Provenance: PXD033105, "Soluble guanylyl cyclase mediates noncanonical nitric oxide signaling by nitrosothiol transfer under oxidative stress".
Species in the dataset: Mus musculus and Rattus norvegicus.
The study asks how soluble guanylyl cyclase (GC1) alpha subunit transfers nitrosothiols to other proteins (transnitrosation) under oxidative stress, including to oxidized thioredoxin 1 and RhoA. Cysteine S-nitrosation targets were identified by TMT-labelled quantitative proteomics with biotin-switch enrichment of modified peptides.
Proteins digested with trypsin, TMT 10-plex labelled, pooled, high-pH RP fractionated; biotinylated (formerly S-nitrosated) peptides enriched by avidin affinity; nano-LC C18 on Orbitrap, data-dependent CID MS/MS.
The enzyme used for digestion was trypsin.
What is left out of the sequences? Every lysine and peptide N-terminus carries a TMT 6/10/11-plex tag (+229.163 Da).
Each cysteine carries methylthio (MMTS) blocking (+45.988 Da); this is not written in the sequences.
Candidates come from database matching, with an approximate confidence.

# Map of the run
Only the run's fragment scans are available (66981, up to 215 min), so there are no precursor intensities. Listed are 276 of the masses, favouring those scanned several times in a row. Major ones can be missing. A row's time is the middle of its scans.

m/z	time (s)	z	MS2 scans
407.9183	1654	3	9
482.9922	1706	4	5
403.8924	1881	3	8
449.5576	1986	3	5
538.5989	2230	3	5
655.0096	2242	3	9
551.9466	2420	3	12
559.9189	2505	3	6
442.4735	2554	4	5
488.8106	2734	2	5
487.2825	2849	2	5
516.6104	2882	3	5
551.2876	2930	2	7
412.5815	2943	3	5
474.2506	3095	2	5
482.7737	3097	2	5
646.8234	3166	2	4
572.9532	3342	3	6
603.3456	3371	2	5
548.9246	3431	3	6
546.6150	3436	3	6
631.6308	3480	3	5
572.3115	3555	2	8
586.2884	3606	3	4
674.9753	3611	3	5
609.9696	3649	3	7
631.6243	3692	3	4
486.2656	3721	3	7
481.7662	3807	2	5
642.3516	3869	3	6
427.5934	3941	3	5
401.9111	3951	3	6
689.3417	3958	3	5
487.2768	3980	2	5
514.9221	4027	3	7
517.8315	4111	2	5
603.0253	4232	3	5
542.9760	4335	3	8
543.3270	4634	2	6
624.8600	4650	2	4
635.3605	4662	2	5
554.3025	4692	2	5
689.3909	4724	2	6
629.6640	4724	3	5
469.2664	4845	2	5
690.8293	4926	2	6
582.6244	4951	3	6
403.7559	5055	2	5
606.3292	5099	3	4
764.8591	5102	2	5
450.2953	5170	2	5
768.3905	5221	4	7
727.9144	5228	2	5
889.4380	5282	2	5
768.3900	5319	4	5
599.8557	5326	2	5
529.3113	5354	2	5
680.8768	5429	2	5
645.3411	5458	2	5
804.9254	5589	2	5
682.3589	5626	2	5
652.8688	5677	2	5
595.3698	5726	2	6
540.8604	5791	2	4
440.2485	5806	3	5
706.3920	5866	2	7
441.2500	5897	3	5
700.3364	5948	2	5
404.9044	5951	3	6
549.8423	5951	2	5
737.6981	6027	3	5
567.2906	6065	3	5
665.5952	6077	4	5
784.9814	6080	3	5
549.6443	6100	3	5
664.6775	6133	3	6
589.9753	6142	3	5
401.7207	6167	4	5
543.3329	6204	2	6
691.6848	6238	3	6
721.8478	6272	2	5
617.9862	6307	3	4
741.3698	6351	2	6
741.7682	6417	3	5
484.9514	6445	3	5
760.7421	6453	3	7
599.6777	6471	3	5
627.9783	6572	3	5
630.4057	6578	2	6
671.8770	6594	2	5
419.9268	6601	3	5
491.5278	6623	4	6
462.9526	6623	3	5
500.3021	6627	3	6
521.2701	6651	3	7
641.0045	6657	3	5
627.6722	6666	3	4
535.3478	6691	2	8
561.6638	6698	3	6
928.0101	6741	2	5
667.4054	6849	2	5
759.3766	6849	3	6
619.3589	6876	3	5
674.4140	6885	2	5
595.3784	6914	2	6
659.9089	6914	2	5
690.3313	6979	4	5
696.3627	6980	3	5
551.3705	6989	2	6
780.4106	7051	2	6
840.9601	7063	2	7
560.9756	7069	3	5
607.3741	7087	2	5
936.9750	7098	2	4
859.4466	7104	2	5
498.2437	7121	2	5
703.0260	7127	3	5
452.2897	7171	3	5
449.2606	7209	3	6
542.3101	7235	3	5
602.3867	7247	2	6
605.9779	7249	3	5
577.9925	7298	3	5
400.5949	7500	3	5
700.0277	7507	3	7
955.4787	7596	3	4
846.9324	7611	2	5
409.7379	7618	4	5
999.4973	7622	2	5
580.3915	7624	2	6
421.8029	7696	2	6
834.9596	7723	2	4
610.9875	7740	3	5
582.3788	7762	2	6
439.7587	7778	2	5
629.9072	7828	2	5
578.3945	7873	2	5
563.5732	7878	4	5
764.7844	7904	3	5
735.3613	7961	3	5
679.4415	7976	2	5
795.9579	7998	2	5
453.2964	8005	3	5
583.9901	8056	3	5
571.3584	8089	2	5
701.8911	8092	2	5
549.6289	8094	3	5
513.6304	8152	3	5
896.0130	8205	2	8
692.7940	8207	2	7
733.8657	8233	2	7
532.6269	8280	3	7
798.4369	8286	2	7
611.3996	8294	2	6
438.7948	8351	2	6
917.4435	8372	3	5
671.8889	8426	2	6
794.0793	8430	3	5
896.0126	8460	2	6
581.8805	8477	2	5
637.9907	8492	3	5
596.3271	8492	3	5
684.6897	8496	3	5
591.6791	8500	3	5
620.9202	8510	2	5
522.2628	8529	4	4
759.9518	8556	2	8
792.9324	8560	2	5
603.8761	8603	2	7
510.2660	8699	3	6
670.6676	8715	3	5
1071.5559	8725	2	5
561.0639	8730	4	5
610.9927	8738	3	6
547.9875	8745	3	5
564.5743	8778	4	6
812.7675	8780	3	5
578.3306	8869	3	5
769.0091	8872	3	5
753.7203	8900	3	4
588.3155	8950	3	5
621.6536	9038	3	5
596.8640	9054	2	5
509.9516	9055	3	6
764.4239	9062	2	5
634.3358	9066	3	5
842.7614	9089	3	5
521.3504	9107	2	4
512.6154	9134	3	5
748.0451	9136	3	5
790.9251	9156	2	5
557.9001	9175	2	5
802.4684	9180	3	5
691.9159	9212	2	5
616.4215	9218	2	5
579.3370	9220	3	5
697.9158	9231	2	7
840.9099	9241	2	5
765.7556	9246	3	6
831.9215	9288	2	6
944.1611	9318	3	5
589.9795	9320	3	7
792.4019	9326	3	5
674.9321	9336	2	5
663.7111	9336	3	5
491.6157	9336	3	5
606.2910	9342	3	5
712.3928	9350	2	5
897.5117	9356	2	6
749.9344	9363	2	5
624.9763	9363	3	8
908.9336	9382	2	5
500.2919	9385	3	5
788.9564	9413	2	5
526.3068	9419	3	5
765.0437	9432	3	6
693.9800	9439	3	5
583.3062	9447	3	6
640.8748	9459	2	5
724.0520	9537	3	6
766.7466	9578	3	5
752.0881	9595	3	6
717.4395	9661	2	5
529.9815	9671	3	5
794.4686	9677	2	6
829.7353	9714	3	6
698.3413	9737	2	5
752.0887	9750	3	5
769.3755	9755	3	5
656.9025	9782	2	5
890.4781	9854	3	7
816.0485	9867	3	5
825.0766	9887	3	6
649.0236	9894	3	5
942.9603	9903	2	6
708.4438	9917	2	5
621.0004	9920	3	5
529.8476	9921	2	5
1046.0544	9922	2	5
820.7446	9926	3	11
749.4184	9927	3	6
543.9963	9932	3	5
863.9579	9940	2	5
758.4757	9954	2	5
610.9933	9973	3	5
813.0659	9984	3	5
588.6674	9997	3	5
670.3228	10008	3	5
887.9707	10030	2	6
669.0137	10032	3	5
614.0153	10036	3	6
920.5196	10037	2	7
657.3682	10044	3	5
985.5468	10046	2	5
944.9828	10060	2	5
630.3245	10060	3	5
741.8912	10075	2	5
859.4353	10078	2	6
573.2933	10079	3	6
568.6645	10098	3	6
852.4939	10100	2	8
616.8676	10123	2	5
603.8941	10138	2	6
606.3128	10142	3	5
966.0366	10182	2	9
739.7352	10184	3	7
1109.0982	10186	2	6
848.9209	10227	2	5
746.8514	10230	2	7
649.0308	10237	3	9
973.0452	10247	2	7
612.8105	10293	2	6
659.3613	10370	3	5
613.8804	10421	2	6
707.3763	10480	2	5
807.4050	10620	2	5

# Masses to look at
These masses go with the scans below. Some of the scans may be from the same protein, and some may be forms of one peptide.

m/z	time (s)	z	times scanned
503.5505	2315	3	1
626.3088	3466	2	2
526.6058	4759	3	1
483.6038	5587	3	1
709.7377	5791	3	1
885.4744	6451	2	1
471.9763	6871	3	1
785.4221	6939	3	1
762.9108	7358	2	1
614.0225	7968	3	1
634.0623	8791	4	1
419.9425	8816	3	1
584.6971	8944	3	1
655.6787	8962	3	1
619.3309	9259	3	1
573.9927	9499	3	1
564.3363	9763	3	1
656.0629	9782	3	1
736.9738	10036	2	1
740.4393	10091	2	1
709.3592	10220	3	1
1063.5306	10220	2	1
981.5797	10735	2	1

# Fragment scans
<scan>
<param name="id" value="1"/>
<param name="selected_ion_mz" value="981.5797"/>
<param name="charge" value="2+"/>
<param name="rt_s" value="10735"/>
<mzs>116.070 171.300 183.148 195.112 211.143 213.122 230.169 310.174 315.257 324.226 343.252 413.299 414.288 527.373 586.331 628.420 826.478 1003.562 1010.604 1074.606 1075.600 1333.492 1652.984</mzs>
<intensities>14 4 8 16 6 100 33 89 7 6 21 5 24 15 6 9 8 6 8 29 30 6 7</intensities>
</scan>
Fragment annotation:
213.122  y2
310.174  y3
230.169  whole tag
1075.600  b8 iso1
1074.606  b8
414.288  b2
343.252  b1
195.112  y2-H2O
527.373  b3
116.070  y1
628.420  b4
826.478  b6-CH4SO
183.148  internal-PL-CO
1010.604  b8-CH4SO
315.257  a1
1652.984  b14
211.143  internal-PL
1003.562  b7
324.226  internal-PLL
Hits:
1. IALTM(ox)DLAPLLLAAPPP - 99%

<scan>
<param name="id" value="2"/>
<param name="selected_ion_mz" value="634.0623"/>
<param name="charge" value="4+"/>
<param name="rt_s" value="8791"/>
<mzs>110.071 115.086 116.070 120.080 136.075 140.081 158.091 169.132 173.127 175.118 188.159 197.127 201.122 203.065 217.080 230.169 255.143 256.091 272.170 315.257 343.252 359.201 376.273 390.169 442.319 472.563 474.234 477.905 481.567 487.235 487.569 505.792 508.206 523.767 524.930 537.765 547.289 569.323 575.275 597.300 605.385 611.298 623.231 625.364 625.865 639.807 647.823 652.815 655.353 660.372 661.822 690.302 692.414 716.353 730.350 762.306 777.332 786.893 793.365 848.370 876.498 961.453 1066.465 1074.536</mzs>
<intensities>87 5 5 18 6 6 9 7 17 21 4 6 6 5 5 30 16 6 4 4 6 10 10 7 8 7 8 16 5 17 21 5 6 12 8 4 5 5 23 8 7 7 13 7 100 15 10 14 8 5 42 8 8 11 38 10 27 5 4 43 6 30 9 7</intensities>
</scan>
Fragment annotation:
110.071  immonium H
848.370  y8
661.822  b9^2
730.350  b10^2
961.453  y9
230.169  whole tag
777.332  y7
575.275  y5
487.569  b10^3 iso1
175.118  y1
120.080  immonium F
487.235  b10^3
255.143  y2-NH3
652.815  b9-H2O^2
623.231  b3
762.306  b4-NH3
359.201  y3
647.823  y12-H2O^2
158.091  y1-NH3
597.300  y11-H2O^2
690.302  y6
524.930  b11^3
390.169  b4^2
611.298  b8^2
169.132  internal-PV-CO
197.127  internal-PV
508.206  b2
217.080  internal-SE
203.065  internal-SD
786.893  b11^2
537.765  b7^2
272.170  y2
Hits:
1. CEDRPVVFTHLLASDSESPR - 99%

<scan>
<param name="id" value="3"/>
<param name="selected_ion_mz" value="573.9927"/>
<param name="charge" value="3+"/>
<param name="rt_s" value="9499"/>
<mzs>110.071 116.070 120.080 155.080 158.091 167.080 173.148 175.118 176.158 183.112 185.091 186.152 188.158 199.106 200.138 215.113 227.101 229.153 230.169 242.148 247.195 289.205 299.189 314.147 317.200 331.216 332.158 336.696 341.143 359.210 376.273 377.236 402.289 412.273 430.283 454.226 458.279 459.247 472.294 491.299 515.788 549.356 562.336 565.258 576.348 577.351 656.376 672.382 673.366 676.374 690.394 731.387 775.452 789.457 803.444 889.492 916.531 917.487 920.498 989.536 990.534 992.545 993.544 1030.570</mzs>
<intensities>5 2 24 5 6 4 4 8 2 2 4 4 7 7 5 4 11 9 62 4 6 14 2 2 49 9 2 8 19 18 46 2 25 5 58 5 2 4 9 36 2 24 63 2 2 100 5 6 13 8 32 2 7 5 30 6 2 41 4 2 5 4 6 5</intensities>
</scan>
Fragment annotation:
577.351  b3
562.336  y3
230.169  whole tag
430.283  b2
317.200  b1
376.273  y1
917.487  b6
491.299  y2
690.394  y4
803.444  b5
402.289  a2
549.356  a3
120.080  immonium F
341.143  internal-PEN
289.205  a1
673.366  y4-NH3
227.101  internal-PE
336.696  y4-H2O^2
775.452  a5
199.106  internal-PE-CO
889.492  a6
672.382  y4-H2O
1030.570  b7
412.273  b2-H2O
454.226  internal-PENL
242.148  internal-LQ
Hits:
1. SLFPENLQADK - 99%

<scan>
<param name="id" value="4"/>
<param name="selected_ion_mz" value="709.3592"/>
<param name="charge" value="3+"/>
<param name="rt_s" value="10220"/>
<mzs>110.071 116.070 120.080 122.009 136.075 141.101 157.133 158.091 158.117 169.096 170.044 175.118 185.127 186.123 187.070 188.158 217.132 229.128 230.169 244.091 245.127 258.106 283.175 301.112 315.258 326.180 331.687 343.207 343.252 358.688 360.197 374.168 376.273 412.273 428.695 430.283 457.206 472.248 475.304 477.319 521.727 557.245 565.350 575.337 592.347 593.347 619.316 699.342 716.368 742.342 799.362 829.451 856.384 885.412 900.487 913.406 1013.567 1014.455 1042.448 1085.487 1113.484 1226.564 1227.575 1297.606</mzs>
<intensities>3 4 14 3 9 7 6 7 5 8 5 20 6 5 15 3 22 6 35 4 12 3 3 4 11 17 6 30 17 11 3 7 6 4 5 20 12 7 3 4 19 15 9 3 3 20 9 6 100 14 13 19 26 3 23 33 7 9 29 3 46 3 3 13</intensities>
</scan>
Fragment annotation:
716.368  y6
1113.484  b9
230.169  whole tag
913.406  b7
343.207  y3
1042.448  b8
856.384  b6
900.487  y8
217.132  internal-PF-CO
175.118  y1
593.347  b3
430.283  b2
829.451  y7
326.180  y3-NH3
343.252  b1
187.070  internal-GE
742.342  b4
120.080  immonium F
799.362  b5
1297.606  b11
245.127  internal-PF
315.258  a1
358.688  y6^2
1014.455  a8
136.075  immonium Y
565.350  a3
619.316  y5
169.096  internal-PA
158.091  y1-NH3
374.168  internal-PFE
141.101  internal-PA-CO
472.248  y4
1013.567  y9
699.342  y6-NH3
229.128  y2-NH3
157.133  internal-AL-CO
185.127  internal-AL
244.091  internal-GGE
301.112  internal-GGGE
412.273  b2-H2O
258.106  internal-GEA
1227.575  b10 iso1
1226.564  b10
885.412  a7
575.337  b3-H2O
1085.487  a9
Hits:
1. LSYCGGGEALAIPFEPAR - 90%

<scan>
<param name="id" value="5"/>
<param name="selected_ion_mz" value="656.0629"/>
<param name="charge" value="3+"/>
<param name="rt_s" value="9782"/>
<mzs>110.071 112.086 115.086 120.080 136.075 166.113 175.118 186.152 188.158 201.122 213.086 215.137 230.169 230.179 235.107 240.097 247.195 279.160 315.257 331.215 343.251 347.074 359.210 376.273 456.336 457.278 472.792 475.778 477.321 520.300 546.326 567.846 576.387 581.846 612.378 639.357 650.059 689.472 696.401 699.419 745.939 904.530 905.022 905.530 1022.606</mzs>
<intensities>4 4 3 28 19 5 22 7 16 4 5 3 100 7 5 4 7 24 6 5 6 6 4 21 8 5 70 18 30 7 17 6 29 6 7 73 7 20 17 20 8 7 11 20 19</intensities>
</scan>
Fragment annotation:
230.169  whole tag
639.357  b7^2
472.792  b4^2
477.321  y2
576.387  y3
120.080  immonium F
376.273  y1
689.472  y4
1022.606  y7
546.326  b5^2
650.059  precursor-H2O^3
581.846  b6^2
331.215  a1
359.210  b1
201.122  internal-VT
Hits:
1. EKIDFADIVTK - 99%

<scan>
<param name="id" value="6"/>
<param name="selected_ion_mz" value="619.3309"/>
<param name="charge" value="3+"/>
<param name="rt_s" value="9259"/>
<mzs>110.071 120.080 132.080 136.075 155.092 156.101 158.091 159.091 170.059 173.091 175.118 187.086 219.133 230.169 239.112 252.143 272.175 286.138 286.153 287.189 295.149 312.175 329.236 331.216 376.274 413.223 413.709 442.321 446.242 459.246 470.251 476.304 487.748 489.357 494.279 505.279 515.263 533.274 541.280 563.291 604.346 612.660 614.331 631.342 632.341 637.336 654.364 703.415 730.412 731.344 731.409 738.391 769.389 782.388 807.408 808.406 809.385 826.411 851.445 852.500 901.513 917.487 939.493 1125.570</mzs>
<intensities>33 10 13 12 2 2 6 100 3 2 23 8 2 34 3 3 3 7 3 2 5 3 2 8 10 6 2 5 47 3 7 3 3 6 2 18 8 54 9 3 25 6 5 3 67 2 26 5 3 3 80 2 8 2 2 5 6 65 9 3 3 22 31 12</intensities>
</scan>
Fragment annotation:
159.091  immonium W
731.409  b5
632.341  b4
826.411  y7
533.274  b3
446.242  b2
230.169  whole tag
110.071  immonium H
939.493  y8
654.364  y5
604.346  a4
175.118  y1
917.487  b6
505.279  a3
1125.570  y9
541.280  y4
515.263  b3-H2O
769.389  y6
331.216  b1
470.251  y8^2
286.138  internal-LGD
158.091  y1-NH3
809.385  y7-NH3
413.223  y3
703.415  a5
614.331  b4-H2O
808.406  y7-H2O
295.149  y2-NH3
286.153  internal-VW
312.175  y2
563.291  y9^2
239.112  internal-TH
637.336  y5-NH3
413.709  y7^2
Hits:
1. TDSVVWLGDLQTHR - 99%

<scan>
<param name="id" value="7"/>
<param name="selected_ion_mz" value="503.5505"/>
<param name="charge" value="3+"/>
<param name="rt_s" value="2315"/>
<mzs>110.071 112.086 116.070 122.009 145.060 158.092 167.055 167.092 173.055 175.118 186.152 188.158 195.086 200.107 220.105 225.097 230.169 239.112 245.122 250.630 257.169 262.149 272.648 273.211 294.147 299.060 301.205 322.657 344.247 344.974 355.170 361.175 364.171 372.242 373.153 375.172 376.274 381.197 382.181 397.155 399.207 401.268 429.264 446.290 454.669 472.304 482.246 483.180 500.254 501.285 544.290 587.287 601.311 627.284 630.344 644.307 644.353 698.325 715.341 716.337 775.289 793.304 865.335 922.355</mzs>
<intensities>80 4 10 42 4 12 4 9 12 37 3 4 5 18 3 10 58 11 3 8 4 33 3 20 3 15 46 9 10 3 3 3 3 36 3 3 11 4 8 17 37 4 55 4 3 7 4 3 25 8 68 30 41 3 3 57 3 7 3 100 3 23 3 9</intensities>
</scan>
Fragment annotation:
716.337  b6
110.071  immonium H
544.290  b4
230.169  whole tag
644.307  y6
429.264  b3
301.205  b1
601.311  b5
399.207  y3
175.118  y1
372.242  b2
262.149  y2
587.287  y5
500.254  y4
793.304  y7
273.211  a1
200.107  y3^2
397.155  y7^2
173.055  internal-GD
158.092  y1-NH3
239.112  internal-TH
225.097  internal-HS
344.247  a2
322.657  y6^2
922.355  b8
250.630  y4^2
382.181  y3-NH3
698.325  b6-H2O
145.060  internal-GS
482.246  y4-H2O
112.086  immonium R-NH3
401.268  a3
381.197  y3-H2O
775.289  y7-H2O
865.335  b7
294.147  y5^2
627.284  y6-NH3
245.122  y2-NH3
483.180  y9^2
454.669  y8^2
Hits:
1. AAGDGDCGSTHSR - 99%

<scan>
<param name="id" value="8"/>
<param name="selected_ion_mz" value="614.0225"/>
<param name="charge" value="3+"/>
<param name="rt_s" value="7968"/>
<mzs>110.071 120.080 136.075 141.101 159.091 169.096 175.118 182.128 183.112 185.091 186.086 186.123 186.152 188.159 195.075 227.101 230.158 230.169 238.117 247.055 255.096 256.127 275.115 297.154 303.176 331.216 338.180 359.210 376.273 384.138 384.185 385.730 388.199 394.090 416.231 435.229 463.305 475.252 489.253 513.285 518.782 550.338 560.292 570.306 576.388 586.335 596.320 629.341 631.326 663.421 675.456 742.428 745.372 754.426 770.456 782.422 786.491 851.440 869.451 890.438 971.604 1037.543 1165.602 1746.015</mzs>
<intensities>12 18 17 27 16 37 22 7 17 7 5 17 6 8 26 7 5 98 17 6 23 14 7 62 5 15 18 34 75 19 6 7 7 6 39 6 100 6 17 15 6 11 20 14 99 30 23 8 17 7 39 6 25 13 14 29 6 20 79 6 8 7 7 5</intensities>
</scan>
Fragment annotation:
463.305  y2
576.388  y3
230.169  whole tag
869.451  b7
376.273  y1
297.154  internal-PAQ
675.456  y4
416.231  b2
169.096  internal-PA
359.210  b1
782.422  b6
141.101  internal-PA-CO
596.320  b4-H2O
851.440  b7-H2O
238.117  internal-GPT-H2O
513.285  b3
331.216  a1
256.127  internal-GPT
754.426  a6
971.604  y7
1037.543  b9
1165.602  b10
185.091  internal-SP
786.491  y5-NH3
384.185  internal-SPAQ
Hits:
1. EGPTPASPAQVLSK - 99%

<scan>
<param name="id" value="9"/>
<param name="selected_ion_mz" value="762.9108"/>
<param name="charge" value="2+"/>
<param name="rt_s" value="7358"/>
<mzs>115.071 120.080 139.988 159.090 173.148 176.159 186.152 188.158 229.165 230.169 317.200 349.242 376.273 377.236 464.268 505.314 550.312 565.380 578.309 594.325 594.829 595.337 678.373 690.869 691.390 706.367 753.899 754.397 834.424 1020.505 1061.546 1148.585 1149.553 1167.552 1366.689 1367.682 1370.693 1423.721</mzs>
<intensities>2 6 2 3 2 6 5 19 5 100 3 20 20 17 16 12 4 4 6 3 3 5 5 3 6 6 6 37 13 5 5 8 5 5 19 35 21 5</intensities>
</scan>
Fragment annotation:
230.169  whole tag
754.397  precursor-NH3^2
376.273  y1
349.242  a1
377.236  b1
464.268  b2
834.424  b5
505.314  y2
1148.585  y7
120.080  immonium F
706.367  b4
578.309  b3
753.899  precursor-H2O^2
691.390  y3
678.373  a4
1061.546  y6
1149.553  b7
1020.505  b6
550.312  a3
159.090  immonium W
Hits:
1. FSNQQWEK - 99%

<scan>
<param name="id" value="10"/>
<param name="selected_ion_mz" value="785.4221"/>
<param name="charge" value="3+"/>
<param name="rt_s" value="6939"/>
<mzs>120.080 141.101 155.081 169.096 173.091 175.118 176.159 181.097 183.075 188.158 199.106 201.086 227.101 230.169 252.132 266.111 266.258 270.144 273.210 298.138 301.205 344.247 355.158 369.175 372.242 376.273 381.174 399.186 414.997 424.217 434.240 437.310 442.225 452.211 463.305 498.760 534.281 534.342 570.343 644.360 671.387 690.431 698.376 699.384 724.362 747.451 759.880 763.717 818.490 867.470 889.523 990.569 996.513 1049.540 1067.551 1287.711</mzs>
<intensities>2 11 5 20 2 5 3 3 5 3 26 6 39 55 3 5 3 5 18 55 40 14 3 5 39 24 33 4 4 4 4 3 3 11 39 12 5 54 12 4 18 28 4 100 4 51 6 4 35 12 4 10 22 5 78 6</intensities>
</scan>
Fragment annotation:
699.384  b5
1067.551  b9
230.169  whole tag
298.138  internal-EPA
534.342  y3
747.451  y6
301.205  b1
372.242  b2
463.305  y2
227.101  internal-EP
818.490  y7
690.431  y5
199.106  internal-PT
376.273  y1
996.513  b8
169.096  internal-AP
671.387  a5
273.210  a1
344.247  a2
867.470  b7
570.343  b4
141.101  internal-AP-CO
990.569  y9
1287.711  y12
201.086  internal-AE
183.075  internal-AE-H2O
369.175  internal-PAEA
1049.540  b9-H2O
270.144  internal-APT
155.081  internal-AT-H2O
399.186  internal-APTE
889.523  y8
644.360  y12^2
181.097  internal-PT-H2O
252.132  internal-APT-H2O
173.091  internal-AT
Hits:
1. AAPTEPAEAPEATAAGGVASK - 99%

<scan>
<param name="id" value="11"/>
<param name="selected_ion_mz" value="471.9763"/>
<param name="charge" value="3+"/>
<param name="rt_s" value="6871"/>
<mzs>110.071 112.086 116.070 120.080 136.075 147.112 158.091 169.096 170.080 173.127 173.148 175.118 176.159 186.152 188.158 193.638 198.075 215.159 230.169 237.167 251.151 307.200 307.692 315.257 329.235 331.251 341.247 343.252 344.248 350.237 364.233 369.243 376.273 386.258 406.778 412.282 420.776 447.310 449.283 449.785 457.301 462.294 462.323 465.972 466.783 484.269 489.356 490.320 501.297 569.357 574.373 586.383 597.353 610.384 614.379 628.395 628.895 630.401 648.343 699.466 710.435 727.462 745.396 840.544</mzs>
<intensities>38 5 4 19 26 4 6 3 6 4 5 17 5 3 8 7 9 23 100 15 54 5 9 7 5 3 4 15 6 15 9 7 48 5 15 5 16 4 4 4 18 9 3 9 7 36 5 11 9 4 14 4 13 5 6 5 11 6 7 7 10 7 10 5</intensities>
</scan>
Fragment annotation:
230.169  whole tag
251.151  b2^2
376.273  y1
484.269  b2-NH3
420.776  b5^2
237.167  y2^2
574.373  y3
597.353  b3-NH3
710.435  b4-NH3
364.233  b4^2
462.294  b6-H2O^2
307.692  b3^2
465.972  precursor-H2O^3
501.297  b2
193.638  b1^2
699.466  a4
727.462  b4
614.379  b3
112.086  immonium R-NH3
840.544  b5
586.383  a3
Hits:
1. RDLLLTPK - 85%
2. RDLILTPK - 15%
I/L variants: identical fragment masses.

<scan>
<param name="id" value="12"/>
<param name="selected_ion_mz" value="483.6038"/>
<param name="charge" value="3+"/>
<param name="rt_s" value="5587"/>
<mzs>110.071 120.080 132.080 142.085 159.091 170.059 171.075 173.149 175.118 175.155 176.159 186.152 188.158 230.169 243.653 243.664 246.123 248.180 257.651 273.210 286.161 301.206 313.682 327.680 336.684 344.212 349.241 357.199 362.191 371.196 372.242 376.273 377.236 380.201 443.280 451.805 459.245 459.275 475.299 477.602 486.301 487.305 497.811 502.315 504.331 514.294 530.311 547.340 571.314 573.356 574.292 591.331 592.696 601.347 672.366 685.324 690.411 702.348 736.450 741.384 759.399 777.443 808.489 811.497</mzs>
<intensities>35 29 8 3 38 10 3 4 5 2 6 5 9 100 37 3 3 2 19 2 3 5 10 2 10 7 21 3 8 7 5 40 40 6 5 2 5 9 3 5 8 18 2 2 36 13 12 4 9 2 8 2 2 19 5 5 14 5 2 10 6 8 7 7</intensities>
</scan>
Fragment annotation:
230.169  whole tag
376.273  y1
377.236  b1
159.091  immonium W
504.331  y2
110.071  immonium H
120.080  immonium F
349.241  a1
257.651  b2^2
487.305  y2-NH3
690.411  y3
514.294  b2
741.384  b5-H2O
336.684  b4^2
571.314  b3
777.443  y4
486.301  a2
371.196  b5-H2O^2
380.201  b5^2
759.399  b5
672.366  b4
477.602  precursor-H2O^3
286.161  b3^2
327.680  b4-H2O^2
Hits:
1. FHGTSWQK - 99%

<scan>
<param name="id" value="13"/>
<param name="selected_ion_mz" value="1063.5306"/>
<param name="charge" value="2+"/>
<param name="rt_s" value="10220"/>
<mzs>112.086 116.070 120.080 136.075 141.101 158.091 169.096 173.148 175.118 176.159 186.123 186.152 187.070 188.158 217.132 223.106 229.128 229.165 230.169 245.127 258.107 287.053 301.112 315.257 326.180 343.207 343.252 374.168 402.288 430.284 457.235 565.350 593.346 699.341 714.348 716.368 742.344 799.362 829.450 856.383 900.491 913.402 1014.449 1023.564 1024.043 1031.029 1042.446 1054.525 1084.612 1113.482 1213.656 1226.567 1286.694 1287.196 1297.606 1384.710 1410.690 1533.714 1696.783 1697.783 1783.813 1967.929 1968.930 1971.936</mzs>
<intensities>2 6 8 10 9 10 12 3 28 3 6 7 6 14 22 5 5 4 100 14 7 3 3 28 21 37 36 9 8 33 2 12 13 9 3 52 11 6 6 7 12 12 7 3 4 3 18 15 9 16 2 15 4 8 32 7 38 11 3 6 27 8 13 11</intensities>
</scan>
Same neutral mass as scan 4, in a different charge state and at about the same time. Shared peaks include that scan's b9, b10, b11, y1, y3, y6, y7 and y8.
Fragment annotation:
230.169  whole tag
716.368  y6
1410.690  b12
343.207  y3
343.252  b1
430.284  b2
1297.606  b11
175.118  y1
315.257  a1
1783.813  y17
217.132  internal-PF-CO
326.180  y3-NH3
1042.446  b8
1113.482  b9
1226.567  b10
1054.525  precursor-H2O^2
245.127  internal-PF
593.346  b3
913.402  b7
565.350  a3
900.491  y8
169.096  internal-PA
1533.714  y15
742.344  b4
158.091  y1-NH3
136.075  immonium Y
1084.612  y10
699.341  y6-NH3
374.168  internal-PFE
141.101  internal-PA-CO
402.288  a2
120.080  immonium F
1014.449  a8
856.383  b6
1384.710  y14
258.107  internal-GEA
829.450  y7
1697.783  y16 iso1
187.070  internal-GE
799.362  b5
229.128  y2-NH3
714.348  a4
1696.783  y16
301.112  internal-GGGE
1213.656  y11
112.086  immonium R-NH3
Hits:
1. LSYCGGGEALAIPFEPAR - 99%

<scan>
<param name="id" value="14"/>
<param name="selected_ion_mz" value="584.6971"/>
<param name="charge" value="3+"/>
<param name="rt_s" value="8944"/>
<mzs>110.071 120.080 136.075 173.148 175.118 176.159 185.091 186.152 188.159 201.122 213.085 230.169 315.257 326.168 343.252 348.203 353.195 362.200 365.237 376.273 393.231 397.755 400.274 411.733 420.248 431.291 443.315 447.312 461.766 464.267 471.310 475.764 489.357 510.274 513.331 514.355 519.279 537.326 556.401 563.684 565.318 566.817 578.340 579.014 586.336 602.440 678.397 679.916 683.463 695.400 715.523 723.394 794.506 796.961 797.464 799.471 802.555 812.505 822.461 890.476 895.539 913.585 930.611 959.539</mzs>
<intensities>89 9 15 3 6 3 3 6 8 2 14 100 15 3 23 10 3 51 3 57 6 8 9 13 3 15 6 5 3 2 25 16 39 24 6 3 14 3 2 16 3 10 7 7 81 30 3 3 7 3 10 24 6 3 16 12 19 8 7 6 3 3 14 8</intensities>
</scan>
Fragment annotation:
230.169  whole tag
110.071  immonium H
586.336  b4
376.273  y1
362.200  b5^2
489.357  y2
602.440  y3
471.310  b3
510.274  b8-H2O^2
723.394  b5
343.252  b1
802.555  y5
475.764  b7^2
315.257  a1
519.279  b8^2
930.611  y6
411.733  b6^2
715.523  y4
566.817  b9-H2O^2
400.274  b2
822.461  b6
579.014  precursor-NH3^3
443.315  a3
353.195  b5-H2O^2
695.400  a5
913.585  y6-NH3
201.122  internal-SL
Hits:
1. IGADHVQSLLLK - 99%
Another precursor seems to contribute: LQLVEM(ox)PLAHK, 3+, precursor 585.02. Ions: y2 513.331, b4 683.463, y5 794.506, b5 812.505, b6 959.539

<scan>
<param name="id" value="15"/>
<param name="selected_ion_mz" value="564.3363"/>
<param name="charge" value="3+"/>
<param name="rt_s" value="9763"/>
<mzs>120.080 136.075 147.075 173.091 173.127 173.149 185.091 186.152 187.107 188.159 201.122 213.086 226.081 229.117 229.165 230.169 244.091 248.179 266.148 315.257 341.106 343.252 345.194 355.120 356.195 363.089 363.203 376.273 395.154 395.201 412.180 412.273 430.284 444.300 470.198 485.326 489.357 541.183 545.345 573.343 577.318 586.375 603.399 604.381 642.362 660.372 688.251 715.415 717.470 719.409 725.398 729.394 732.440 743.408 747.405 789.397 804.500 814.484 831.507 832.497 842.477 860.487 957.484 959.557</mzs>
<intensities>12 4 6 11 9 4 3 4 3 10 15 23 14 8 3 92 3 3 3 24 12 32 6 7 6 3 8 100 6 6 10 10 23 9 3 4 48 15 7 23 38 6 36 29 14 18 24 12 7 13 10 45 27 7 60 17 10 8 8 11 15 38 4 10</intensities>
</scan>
Fragment annotation:
376.273  y1
230.169  whole tag
747.405  b5
489.357  y2
729.394  b5-H2O
860.487  b6
603.399  y3
343.252  b1
732.440  y4
315.257  a1
573.343  b3
660.372  b4
842.477  b6-H2O
201.122  internal-SI
642.362  b4-H2O
226.081  internal-EN-H2O
719.409  a5
715.415  y4-NH3
832.497  a6
959.557  b7
173.127  internal-SI-CO
444.300  b2
229.117  internal-VE
831.507  y5
814.484  y5-NH3
545.345  a3
586.375  y3-NH3
244.091  internal-EN
Hits:
1. ITESSIVENLK - 99%

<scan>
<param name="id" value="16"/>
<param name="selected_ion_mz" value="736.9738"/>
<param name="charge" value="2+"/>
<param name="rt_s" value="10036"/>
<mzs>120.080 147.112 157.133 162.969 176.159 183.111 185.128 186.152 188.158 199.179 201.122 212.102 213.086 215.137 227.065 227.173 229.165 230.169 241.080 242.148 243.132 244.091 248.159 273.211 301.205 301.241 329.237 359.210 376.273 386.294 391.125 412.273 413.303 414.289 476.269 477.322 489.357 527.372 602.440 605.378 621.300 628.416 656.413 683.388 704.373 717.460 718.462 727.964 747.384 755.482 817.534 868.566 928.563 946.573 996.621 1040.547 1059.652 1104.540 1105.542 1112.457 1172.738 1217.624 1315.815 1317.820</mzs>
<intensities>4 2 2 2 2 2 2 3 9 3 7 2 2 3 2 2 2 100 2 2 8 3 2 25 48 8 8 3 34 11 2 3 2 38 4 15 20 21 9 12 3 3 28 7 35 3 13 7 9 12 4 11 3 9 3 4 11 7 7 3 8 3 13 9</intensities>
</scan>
Fragment annotation:
230.169  whole tag
301.205  b1
414.289  b2
376.273  y1
656.413  b4
273.211  a1
527.372  b3
477.322  y2
718.462  y4
605.378  y3
755.482  b5
868.566  b6
1059.652  y7
386.294  a2
946.573  y6
1172.738  y8
243.132  internal-LE
727.964  precursor-H2O^2
817.534  y5
199.179  internal-IL-CO
215.137  internal-LE-CO
628.416  a4
928.563  y6-H2O
996.621  b7
242.148  internal-LQ
227.173  internal-IL
Hits:
1. AILEVLQTK - 99%

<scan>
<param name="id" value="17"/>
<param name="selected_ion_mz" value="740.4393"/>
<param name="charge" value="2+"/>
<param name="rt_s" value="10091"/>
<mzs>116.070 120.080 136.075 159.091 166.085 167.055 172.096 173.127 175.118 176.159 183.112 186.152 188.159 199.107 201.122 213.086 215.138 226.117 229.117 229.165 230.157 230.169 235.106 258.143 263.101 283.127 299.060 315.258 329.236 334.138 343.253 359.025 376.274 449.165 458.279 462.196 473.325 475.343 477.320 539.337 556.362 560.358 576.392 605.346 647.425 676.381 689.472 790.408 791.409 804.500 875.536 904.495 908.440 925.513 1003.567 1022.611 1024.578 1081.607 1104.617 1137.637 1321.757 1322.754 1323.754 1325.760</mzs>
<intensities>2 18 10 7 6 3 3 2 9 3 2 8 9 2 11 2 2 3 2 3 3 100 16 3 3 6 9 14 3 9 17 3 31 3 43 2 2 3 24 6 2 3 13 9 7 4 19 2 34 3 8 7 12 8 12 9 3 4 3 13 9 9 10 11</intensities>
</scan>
Relative to scan 5, the neutral mass is about 486.30 Da lighter. Recurring here: scan 5's y1, y2, y3, y4 and y7.
Fragment annotation:
230.169  whole tag
458.279  b2
791.409  b5
376.274  y1
477.320  y2
689.472  y4
120.080  immonium F
343.253  b1
235.106  internal-DF-CO
315.258  a1
576.392  y3
1137.637  y8
1003.567  b7
201.122  internal-VT
334.138  internal-DFA
605.346  b3
1022.611  y7
875.536  y6
904.495  b6
676.381  b4
804.500  y5
1104.617  b8
263.101  internal-DF
449.165  internal-DFAD
173.127  internal-VT-CO
183.112  internal-VT-H2O
229.117  internal-DI
Hits:
1. IDFADIVTK - 99%

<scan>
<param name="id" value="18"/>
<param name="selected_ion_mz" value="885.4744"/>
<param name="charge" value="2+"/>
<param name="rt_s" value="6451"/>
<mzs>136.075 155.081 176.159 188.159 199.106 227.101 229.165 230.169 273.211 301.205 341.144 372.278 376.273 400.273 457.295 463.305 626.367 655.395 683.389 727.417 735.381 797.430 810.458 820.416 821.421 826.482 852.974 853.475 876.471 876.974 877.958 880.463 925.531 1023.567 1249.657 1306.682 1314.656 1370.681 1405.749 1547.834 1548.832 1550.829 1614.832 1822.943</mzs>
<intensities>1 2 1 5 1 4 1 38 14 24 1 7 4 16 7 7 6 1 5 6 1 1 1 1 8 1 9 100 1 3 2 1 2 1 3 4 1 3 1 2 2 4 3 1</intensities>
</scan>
Fragment annotation:
853.475  precursor-CH4SO^2
230.169  whole tag
301.205  b1
400.273  b2
273.211  a1
463.305  y2
372.278  a2
457.295  b3
626.367  y3
727.417  y4
683.389  b5
1306.682  y10-CH4SO
376.273  y1
1370.681  y10
1249.657  y9-CH4SO
826.482  y5
1405.749  y11-CH4SO
797.430  b6
655.395  a5
876.471  precursor-H2O^2
1023.567  y7-CH4SO
136.075  immonium Y
341.144  internal-PEN
880.463  b7-CH4SO
735.381  y11^2
Hits:
1. AVGPENM(ox)VTYSK - 99%

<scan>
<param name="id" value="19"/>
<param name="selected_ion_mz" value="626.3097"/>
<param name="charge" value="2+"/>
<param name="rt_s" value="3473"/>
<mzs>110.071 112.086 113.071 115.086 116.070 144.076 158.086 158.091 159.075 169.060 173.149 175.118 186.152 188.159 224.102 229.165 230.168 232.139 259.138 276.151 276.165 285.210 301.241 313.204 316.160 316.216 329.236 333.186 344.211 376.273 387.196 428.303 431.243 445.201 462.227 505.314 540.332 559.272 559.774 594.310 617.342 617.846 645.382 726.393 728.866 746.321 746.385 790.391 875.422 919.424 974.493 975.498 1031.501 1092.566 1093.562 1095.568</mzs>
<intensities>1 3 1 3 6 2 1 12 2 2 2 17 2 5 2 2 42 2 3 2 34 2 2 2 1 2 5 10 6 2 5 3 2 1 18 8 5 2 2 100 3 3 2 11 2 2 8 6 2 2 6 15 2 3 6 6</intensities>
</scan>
Fragment annotation:
594.310  precursor-CH4SO^2
230.168  whole tag
276.165  y2
462.227  y4
175.118  y1
158.091  y1-NH3
726.393  b5-CH4SO
333.186  y3
790.391  b5
540.332  b3-CH4SO
259.138  y2-NH3
112.086  immonium R-NH3
919.424  b6
875.422  y8
445.201  y4-NH3
316.160  y3-NH3
Hits:
1. M(ox)LNADEGTR - 99%

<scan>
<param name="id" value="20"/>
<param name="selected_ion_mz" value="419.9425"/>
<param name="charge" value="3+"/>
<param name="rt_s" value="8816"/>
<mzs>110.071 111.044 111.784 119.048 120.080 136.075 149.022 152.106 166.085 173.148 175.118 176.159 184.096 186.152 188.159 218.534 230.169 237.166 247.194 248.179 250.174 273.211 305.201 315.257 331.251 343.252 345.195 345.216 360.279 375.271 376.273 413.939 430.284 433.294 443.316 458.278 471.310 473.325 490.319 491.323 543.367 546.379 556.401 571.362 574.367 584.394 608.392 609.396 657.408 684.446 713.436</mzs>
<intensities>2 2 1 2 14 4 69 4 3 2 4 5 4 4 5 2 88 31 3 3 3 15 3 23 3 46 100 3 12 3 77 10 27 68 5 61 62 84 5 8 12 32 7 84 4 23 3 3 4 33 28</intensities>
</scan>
Compared with scan 11, this peptide measures about 156.10 Da lighter. Shared peaks include that scan's y1, y2^2 and y3. Moved by the same mass: scan 11's b2 to 345.195 (b1 here), b3 to 458.278 (b2 here), b4 to 571.362 (b3 here), b5 to 684.446 (b4 here).
Fragment annotation:
345.195  b1
230.169  whole tag
571.362  b3
473.325  y2
376.273  y1
458.278  b2
684.446  b4
237.166  y2^2
430.284  a2
543.367  a3
413.939  precursor-H2O^3
574.367  y3
Hits:
1. DLLLTPK - 85%
2. DLILTPK - 10%
I/L variants: identical fragment masses.

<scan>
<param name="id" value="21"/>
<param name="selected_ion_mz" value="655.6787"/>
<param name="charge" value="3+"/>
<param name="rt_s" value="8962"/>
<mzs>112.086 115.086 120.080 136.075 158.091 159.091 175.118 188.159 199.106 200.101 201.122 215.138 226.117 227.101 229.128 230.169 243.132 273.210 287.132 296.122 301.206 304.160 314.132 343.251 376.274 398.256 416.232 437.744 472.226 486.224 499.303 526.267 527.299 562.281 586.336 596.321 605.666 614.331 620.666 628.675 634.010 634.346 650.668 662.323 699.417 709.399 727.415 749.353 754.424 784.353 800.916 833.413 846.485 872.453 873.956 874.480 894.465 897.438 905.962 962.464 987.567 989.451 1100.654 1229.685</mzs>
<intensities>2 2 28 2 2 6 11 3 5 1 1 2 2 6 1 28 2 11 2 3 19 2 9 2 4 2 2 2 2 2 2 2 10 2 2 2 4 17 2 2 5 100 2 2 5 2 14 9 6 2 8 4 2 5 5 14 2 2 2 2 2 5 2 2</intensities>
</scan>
Fragment annotation:
634.346  precursor-CH4SO^3
120.080  immonium F
230.169  whole tag
301.206  b1
614.331  b4
727.415  b5
874.480  b6
273.210  a1
175.118  y1
527.299  b3
314.132  internal-PES
699.417  a5
296.122  internal-PES-H2O
304.160  y2
987.567  b7
287.132  y2-NH3
586.336  a4
499.303  a3
158.091  y1-NH3
846.485  a6
596.321  b4-H2O
1229.685  b9
1100.654  b8
112.086  immonium R-NH3
709.399  b5-H2O
398.256  b2
Hits:
1. APESLFLLEEM(ox)RER - 99%

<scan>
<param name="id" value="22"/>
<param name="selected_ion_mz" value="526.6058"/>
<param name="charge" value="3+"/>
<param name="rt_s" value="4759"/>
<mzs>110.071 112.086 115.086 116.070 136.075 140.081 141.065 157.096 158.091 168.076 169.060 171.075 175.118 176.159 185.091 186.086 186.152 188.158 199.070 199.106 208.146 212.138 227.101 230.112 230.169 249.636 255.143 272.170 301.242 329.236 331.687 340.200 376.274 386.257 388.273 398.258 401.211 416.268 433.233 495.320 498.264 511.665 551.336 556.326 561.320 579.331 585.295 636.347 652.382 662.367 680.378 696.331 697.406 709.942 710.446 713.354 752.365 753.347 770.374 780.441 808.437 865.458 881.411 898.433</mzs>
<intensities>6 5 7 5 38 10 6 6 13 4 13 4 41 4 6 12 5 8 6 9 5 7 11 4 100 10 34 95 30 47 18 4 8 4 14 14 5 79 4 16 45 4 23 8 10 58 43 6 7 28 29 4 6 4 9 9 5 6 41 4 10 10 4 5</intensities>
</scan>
Fragment annotation:
230.169  whole tag
272.170  y2
416.268  b2
579.331  b3
329.236  b1
498.264  y4
585.295  y5
175.118  y1
770.374  y7
136.075  immonium Y
255.143  y2-NH3
301.242  a1
680.378  b4
662.367  b4-H2O
551.336  a3
398.258  b2-H2O
388.273  a2
158.091  y1-NH3
186.086  internal-QG
227.101  internal-PE
561.320  b3-H2O
808.437  b5
865.458  b6
249.636  y4^2
199.106  internal-PE-CO
713.354  y6
652.382  a4
157.096  internal-SP-CO
185.091  internal-SP
753.347  y7-NH3
401.211  y3
112.086  immonium R-NH3
752.365  y7-H2O
898.433  y8
881.411  y8-NH3
780.441  a5
696.331  y6-NH3
230.112  internal-TQ
Hits:
1. VSYTQGQSPEPR - 99%

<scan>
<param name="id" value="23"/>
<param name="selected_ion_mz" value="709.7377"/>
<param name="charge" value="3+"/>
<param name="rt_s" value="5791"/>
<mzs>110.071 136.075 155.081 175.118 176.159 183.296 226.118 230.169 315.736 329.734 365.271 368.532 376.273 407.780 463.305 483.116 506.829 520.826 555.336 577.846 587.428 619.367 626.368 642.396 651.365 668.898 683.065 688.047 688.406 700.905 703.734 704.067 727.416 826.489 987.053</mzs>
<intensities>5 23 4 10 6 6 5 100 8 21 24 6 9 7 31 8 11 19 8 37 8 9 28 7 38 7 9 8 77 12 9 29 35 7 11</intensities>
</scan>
Compared with scan 18, the neutral mass is about 357.26 Da heavier. Shared peaks include that scan's y1, y2, y3, y4 and y5.
Fragment annotation:
230.169  whole tag
688.406  precursor-CH4SO^3
651.365  b8^2
577.846  b7^2
727.416  y4
463.305  y2
704.067  precursor-NH3^3
626.368  y3
136.075  immonium Y
329.734  b2^2
520.826  b6^2
700.905  b9^2
703.734  precursor-H2O^3
376.273  y1
587.428  b1
826.489  y5
407.780  b4^2
155.081  internal-GP
Hits:
1. KAVGPENM(ox)VTYSK - 99%

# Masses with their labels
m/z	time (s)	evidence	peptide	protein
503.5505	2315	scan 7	AAGDGDCGSTHSR	Tkfc
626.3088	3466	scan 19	M(ox)LNADEGTR	Cd1d
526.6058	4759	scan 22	VSYTQGQSPEPR	UPF0598 protein C8orf82 homolog (Q642A4)
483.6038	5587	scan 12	FHGTSWQK	Cd1d
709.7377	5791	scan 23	KAVGPENM(ox)VTYSK	Cd200
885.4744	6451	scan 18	AVGPENM(ox)VTYSK	Cd200
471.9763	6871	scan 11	RDLLLTPK	Myo1e (or a close relative)
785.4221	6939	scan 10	AAPTEPAEAPEATAAGGVASK	Tkfc
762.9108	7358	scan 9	FSNQQWEK	Cd1d
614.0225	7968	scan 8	EGPTPASPAQVLSK	Tkfc
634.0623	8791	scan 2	CEDRPVVFTHLLASDSESPR	UPF0598 protein C8orf82 homolog (Q642A4)
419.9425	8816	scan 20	DLLLTPK	Myo1e (or a close relative)
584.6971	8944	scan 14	IGADHVQSLLLK	Taf6
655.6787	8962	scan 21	APESLFLLEEM(ox)RER	Myo1e
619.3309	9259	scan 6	TDSVVWLGDLQTHR	Cd1d (or a close relative)
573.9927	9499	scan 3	SLFPENLQADK	Myo1e
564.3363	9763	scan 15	ITESSIVENLK	Myo1e
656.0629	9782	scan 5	EKIDFADIVTK	Myo1e
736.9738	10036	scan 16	AILEVLQTK	Tkfc
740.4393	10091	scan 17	IDFADIVTK	Myo1e
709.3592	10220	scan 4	LSYCGGGEALAIPFEPAR	UPF0598 protein C8orf82 homolog (Q642A4)
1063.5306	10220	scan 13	LSYCGGGEALAIPFEPAR	UPF0598 protein C8orf82 homolog (Q642A4)
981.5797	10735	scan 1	IALTM(ox)DLAPLLLAAPPP	UPF0598 protein C8orf82 homolog (Q642A4)

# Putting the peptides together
- Scans 1, 2, 4, 13 and 22: 4 peptides of UPF0598 protein C8orf82 homolog (Q642A4, Rattus norvegicus). These scans cover residues 30-41, 109-146 and 202-218 of its 218 residues.
- Scans 3, 5, 11, 15, 17, 20 and 21: 7 peptides of Unconventional myosin-Ie (Myo1e, Q63356, Rattus norvegicus). These scans cover residues 30-40, 544-554, 680-693, 762-772 and 782-789 of its 1107 residues. 2 of the peptides could also come from a close relative.
- Scans 6, 9, 12 and 19: 4 peptides of Antigen-presenting glycoprotein CD1d (Cd1d, Q63493, Rattus norvegicus). These scans cover residues 43-56, 75-82, 145-152 and 166-174 of its 336 residues. 1 of the peptides could also come from a close relative.
- Scans 7, 8, 10 and 16: 4 peptides of Triokinase/FMN cyclase (Tkfc, Q4KLZ6, Rattus norvegicus). These scans cover residues 352-372, 398-410, 421-434 and 568-576 of its 578 residues.
- Scans 18 and 23: 2 peptides of OX-2 membrane glycoprotein (Cd200, P04218, Rattus norvegicus). These scans cover residues 68-80 of its 278 residues.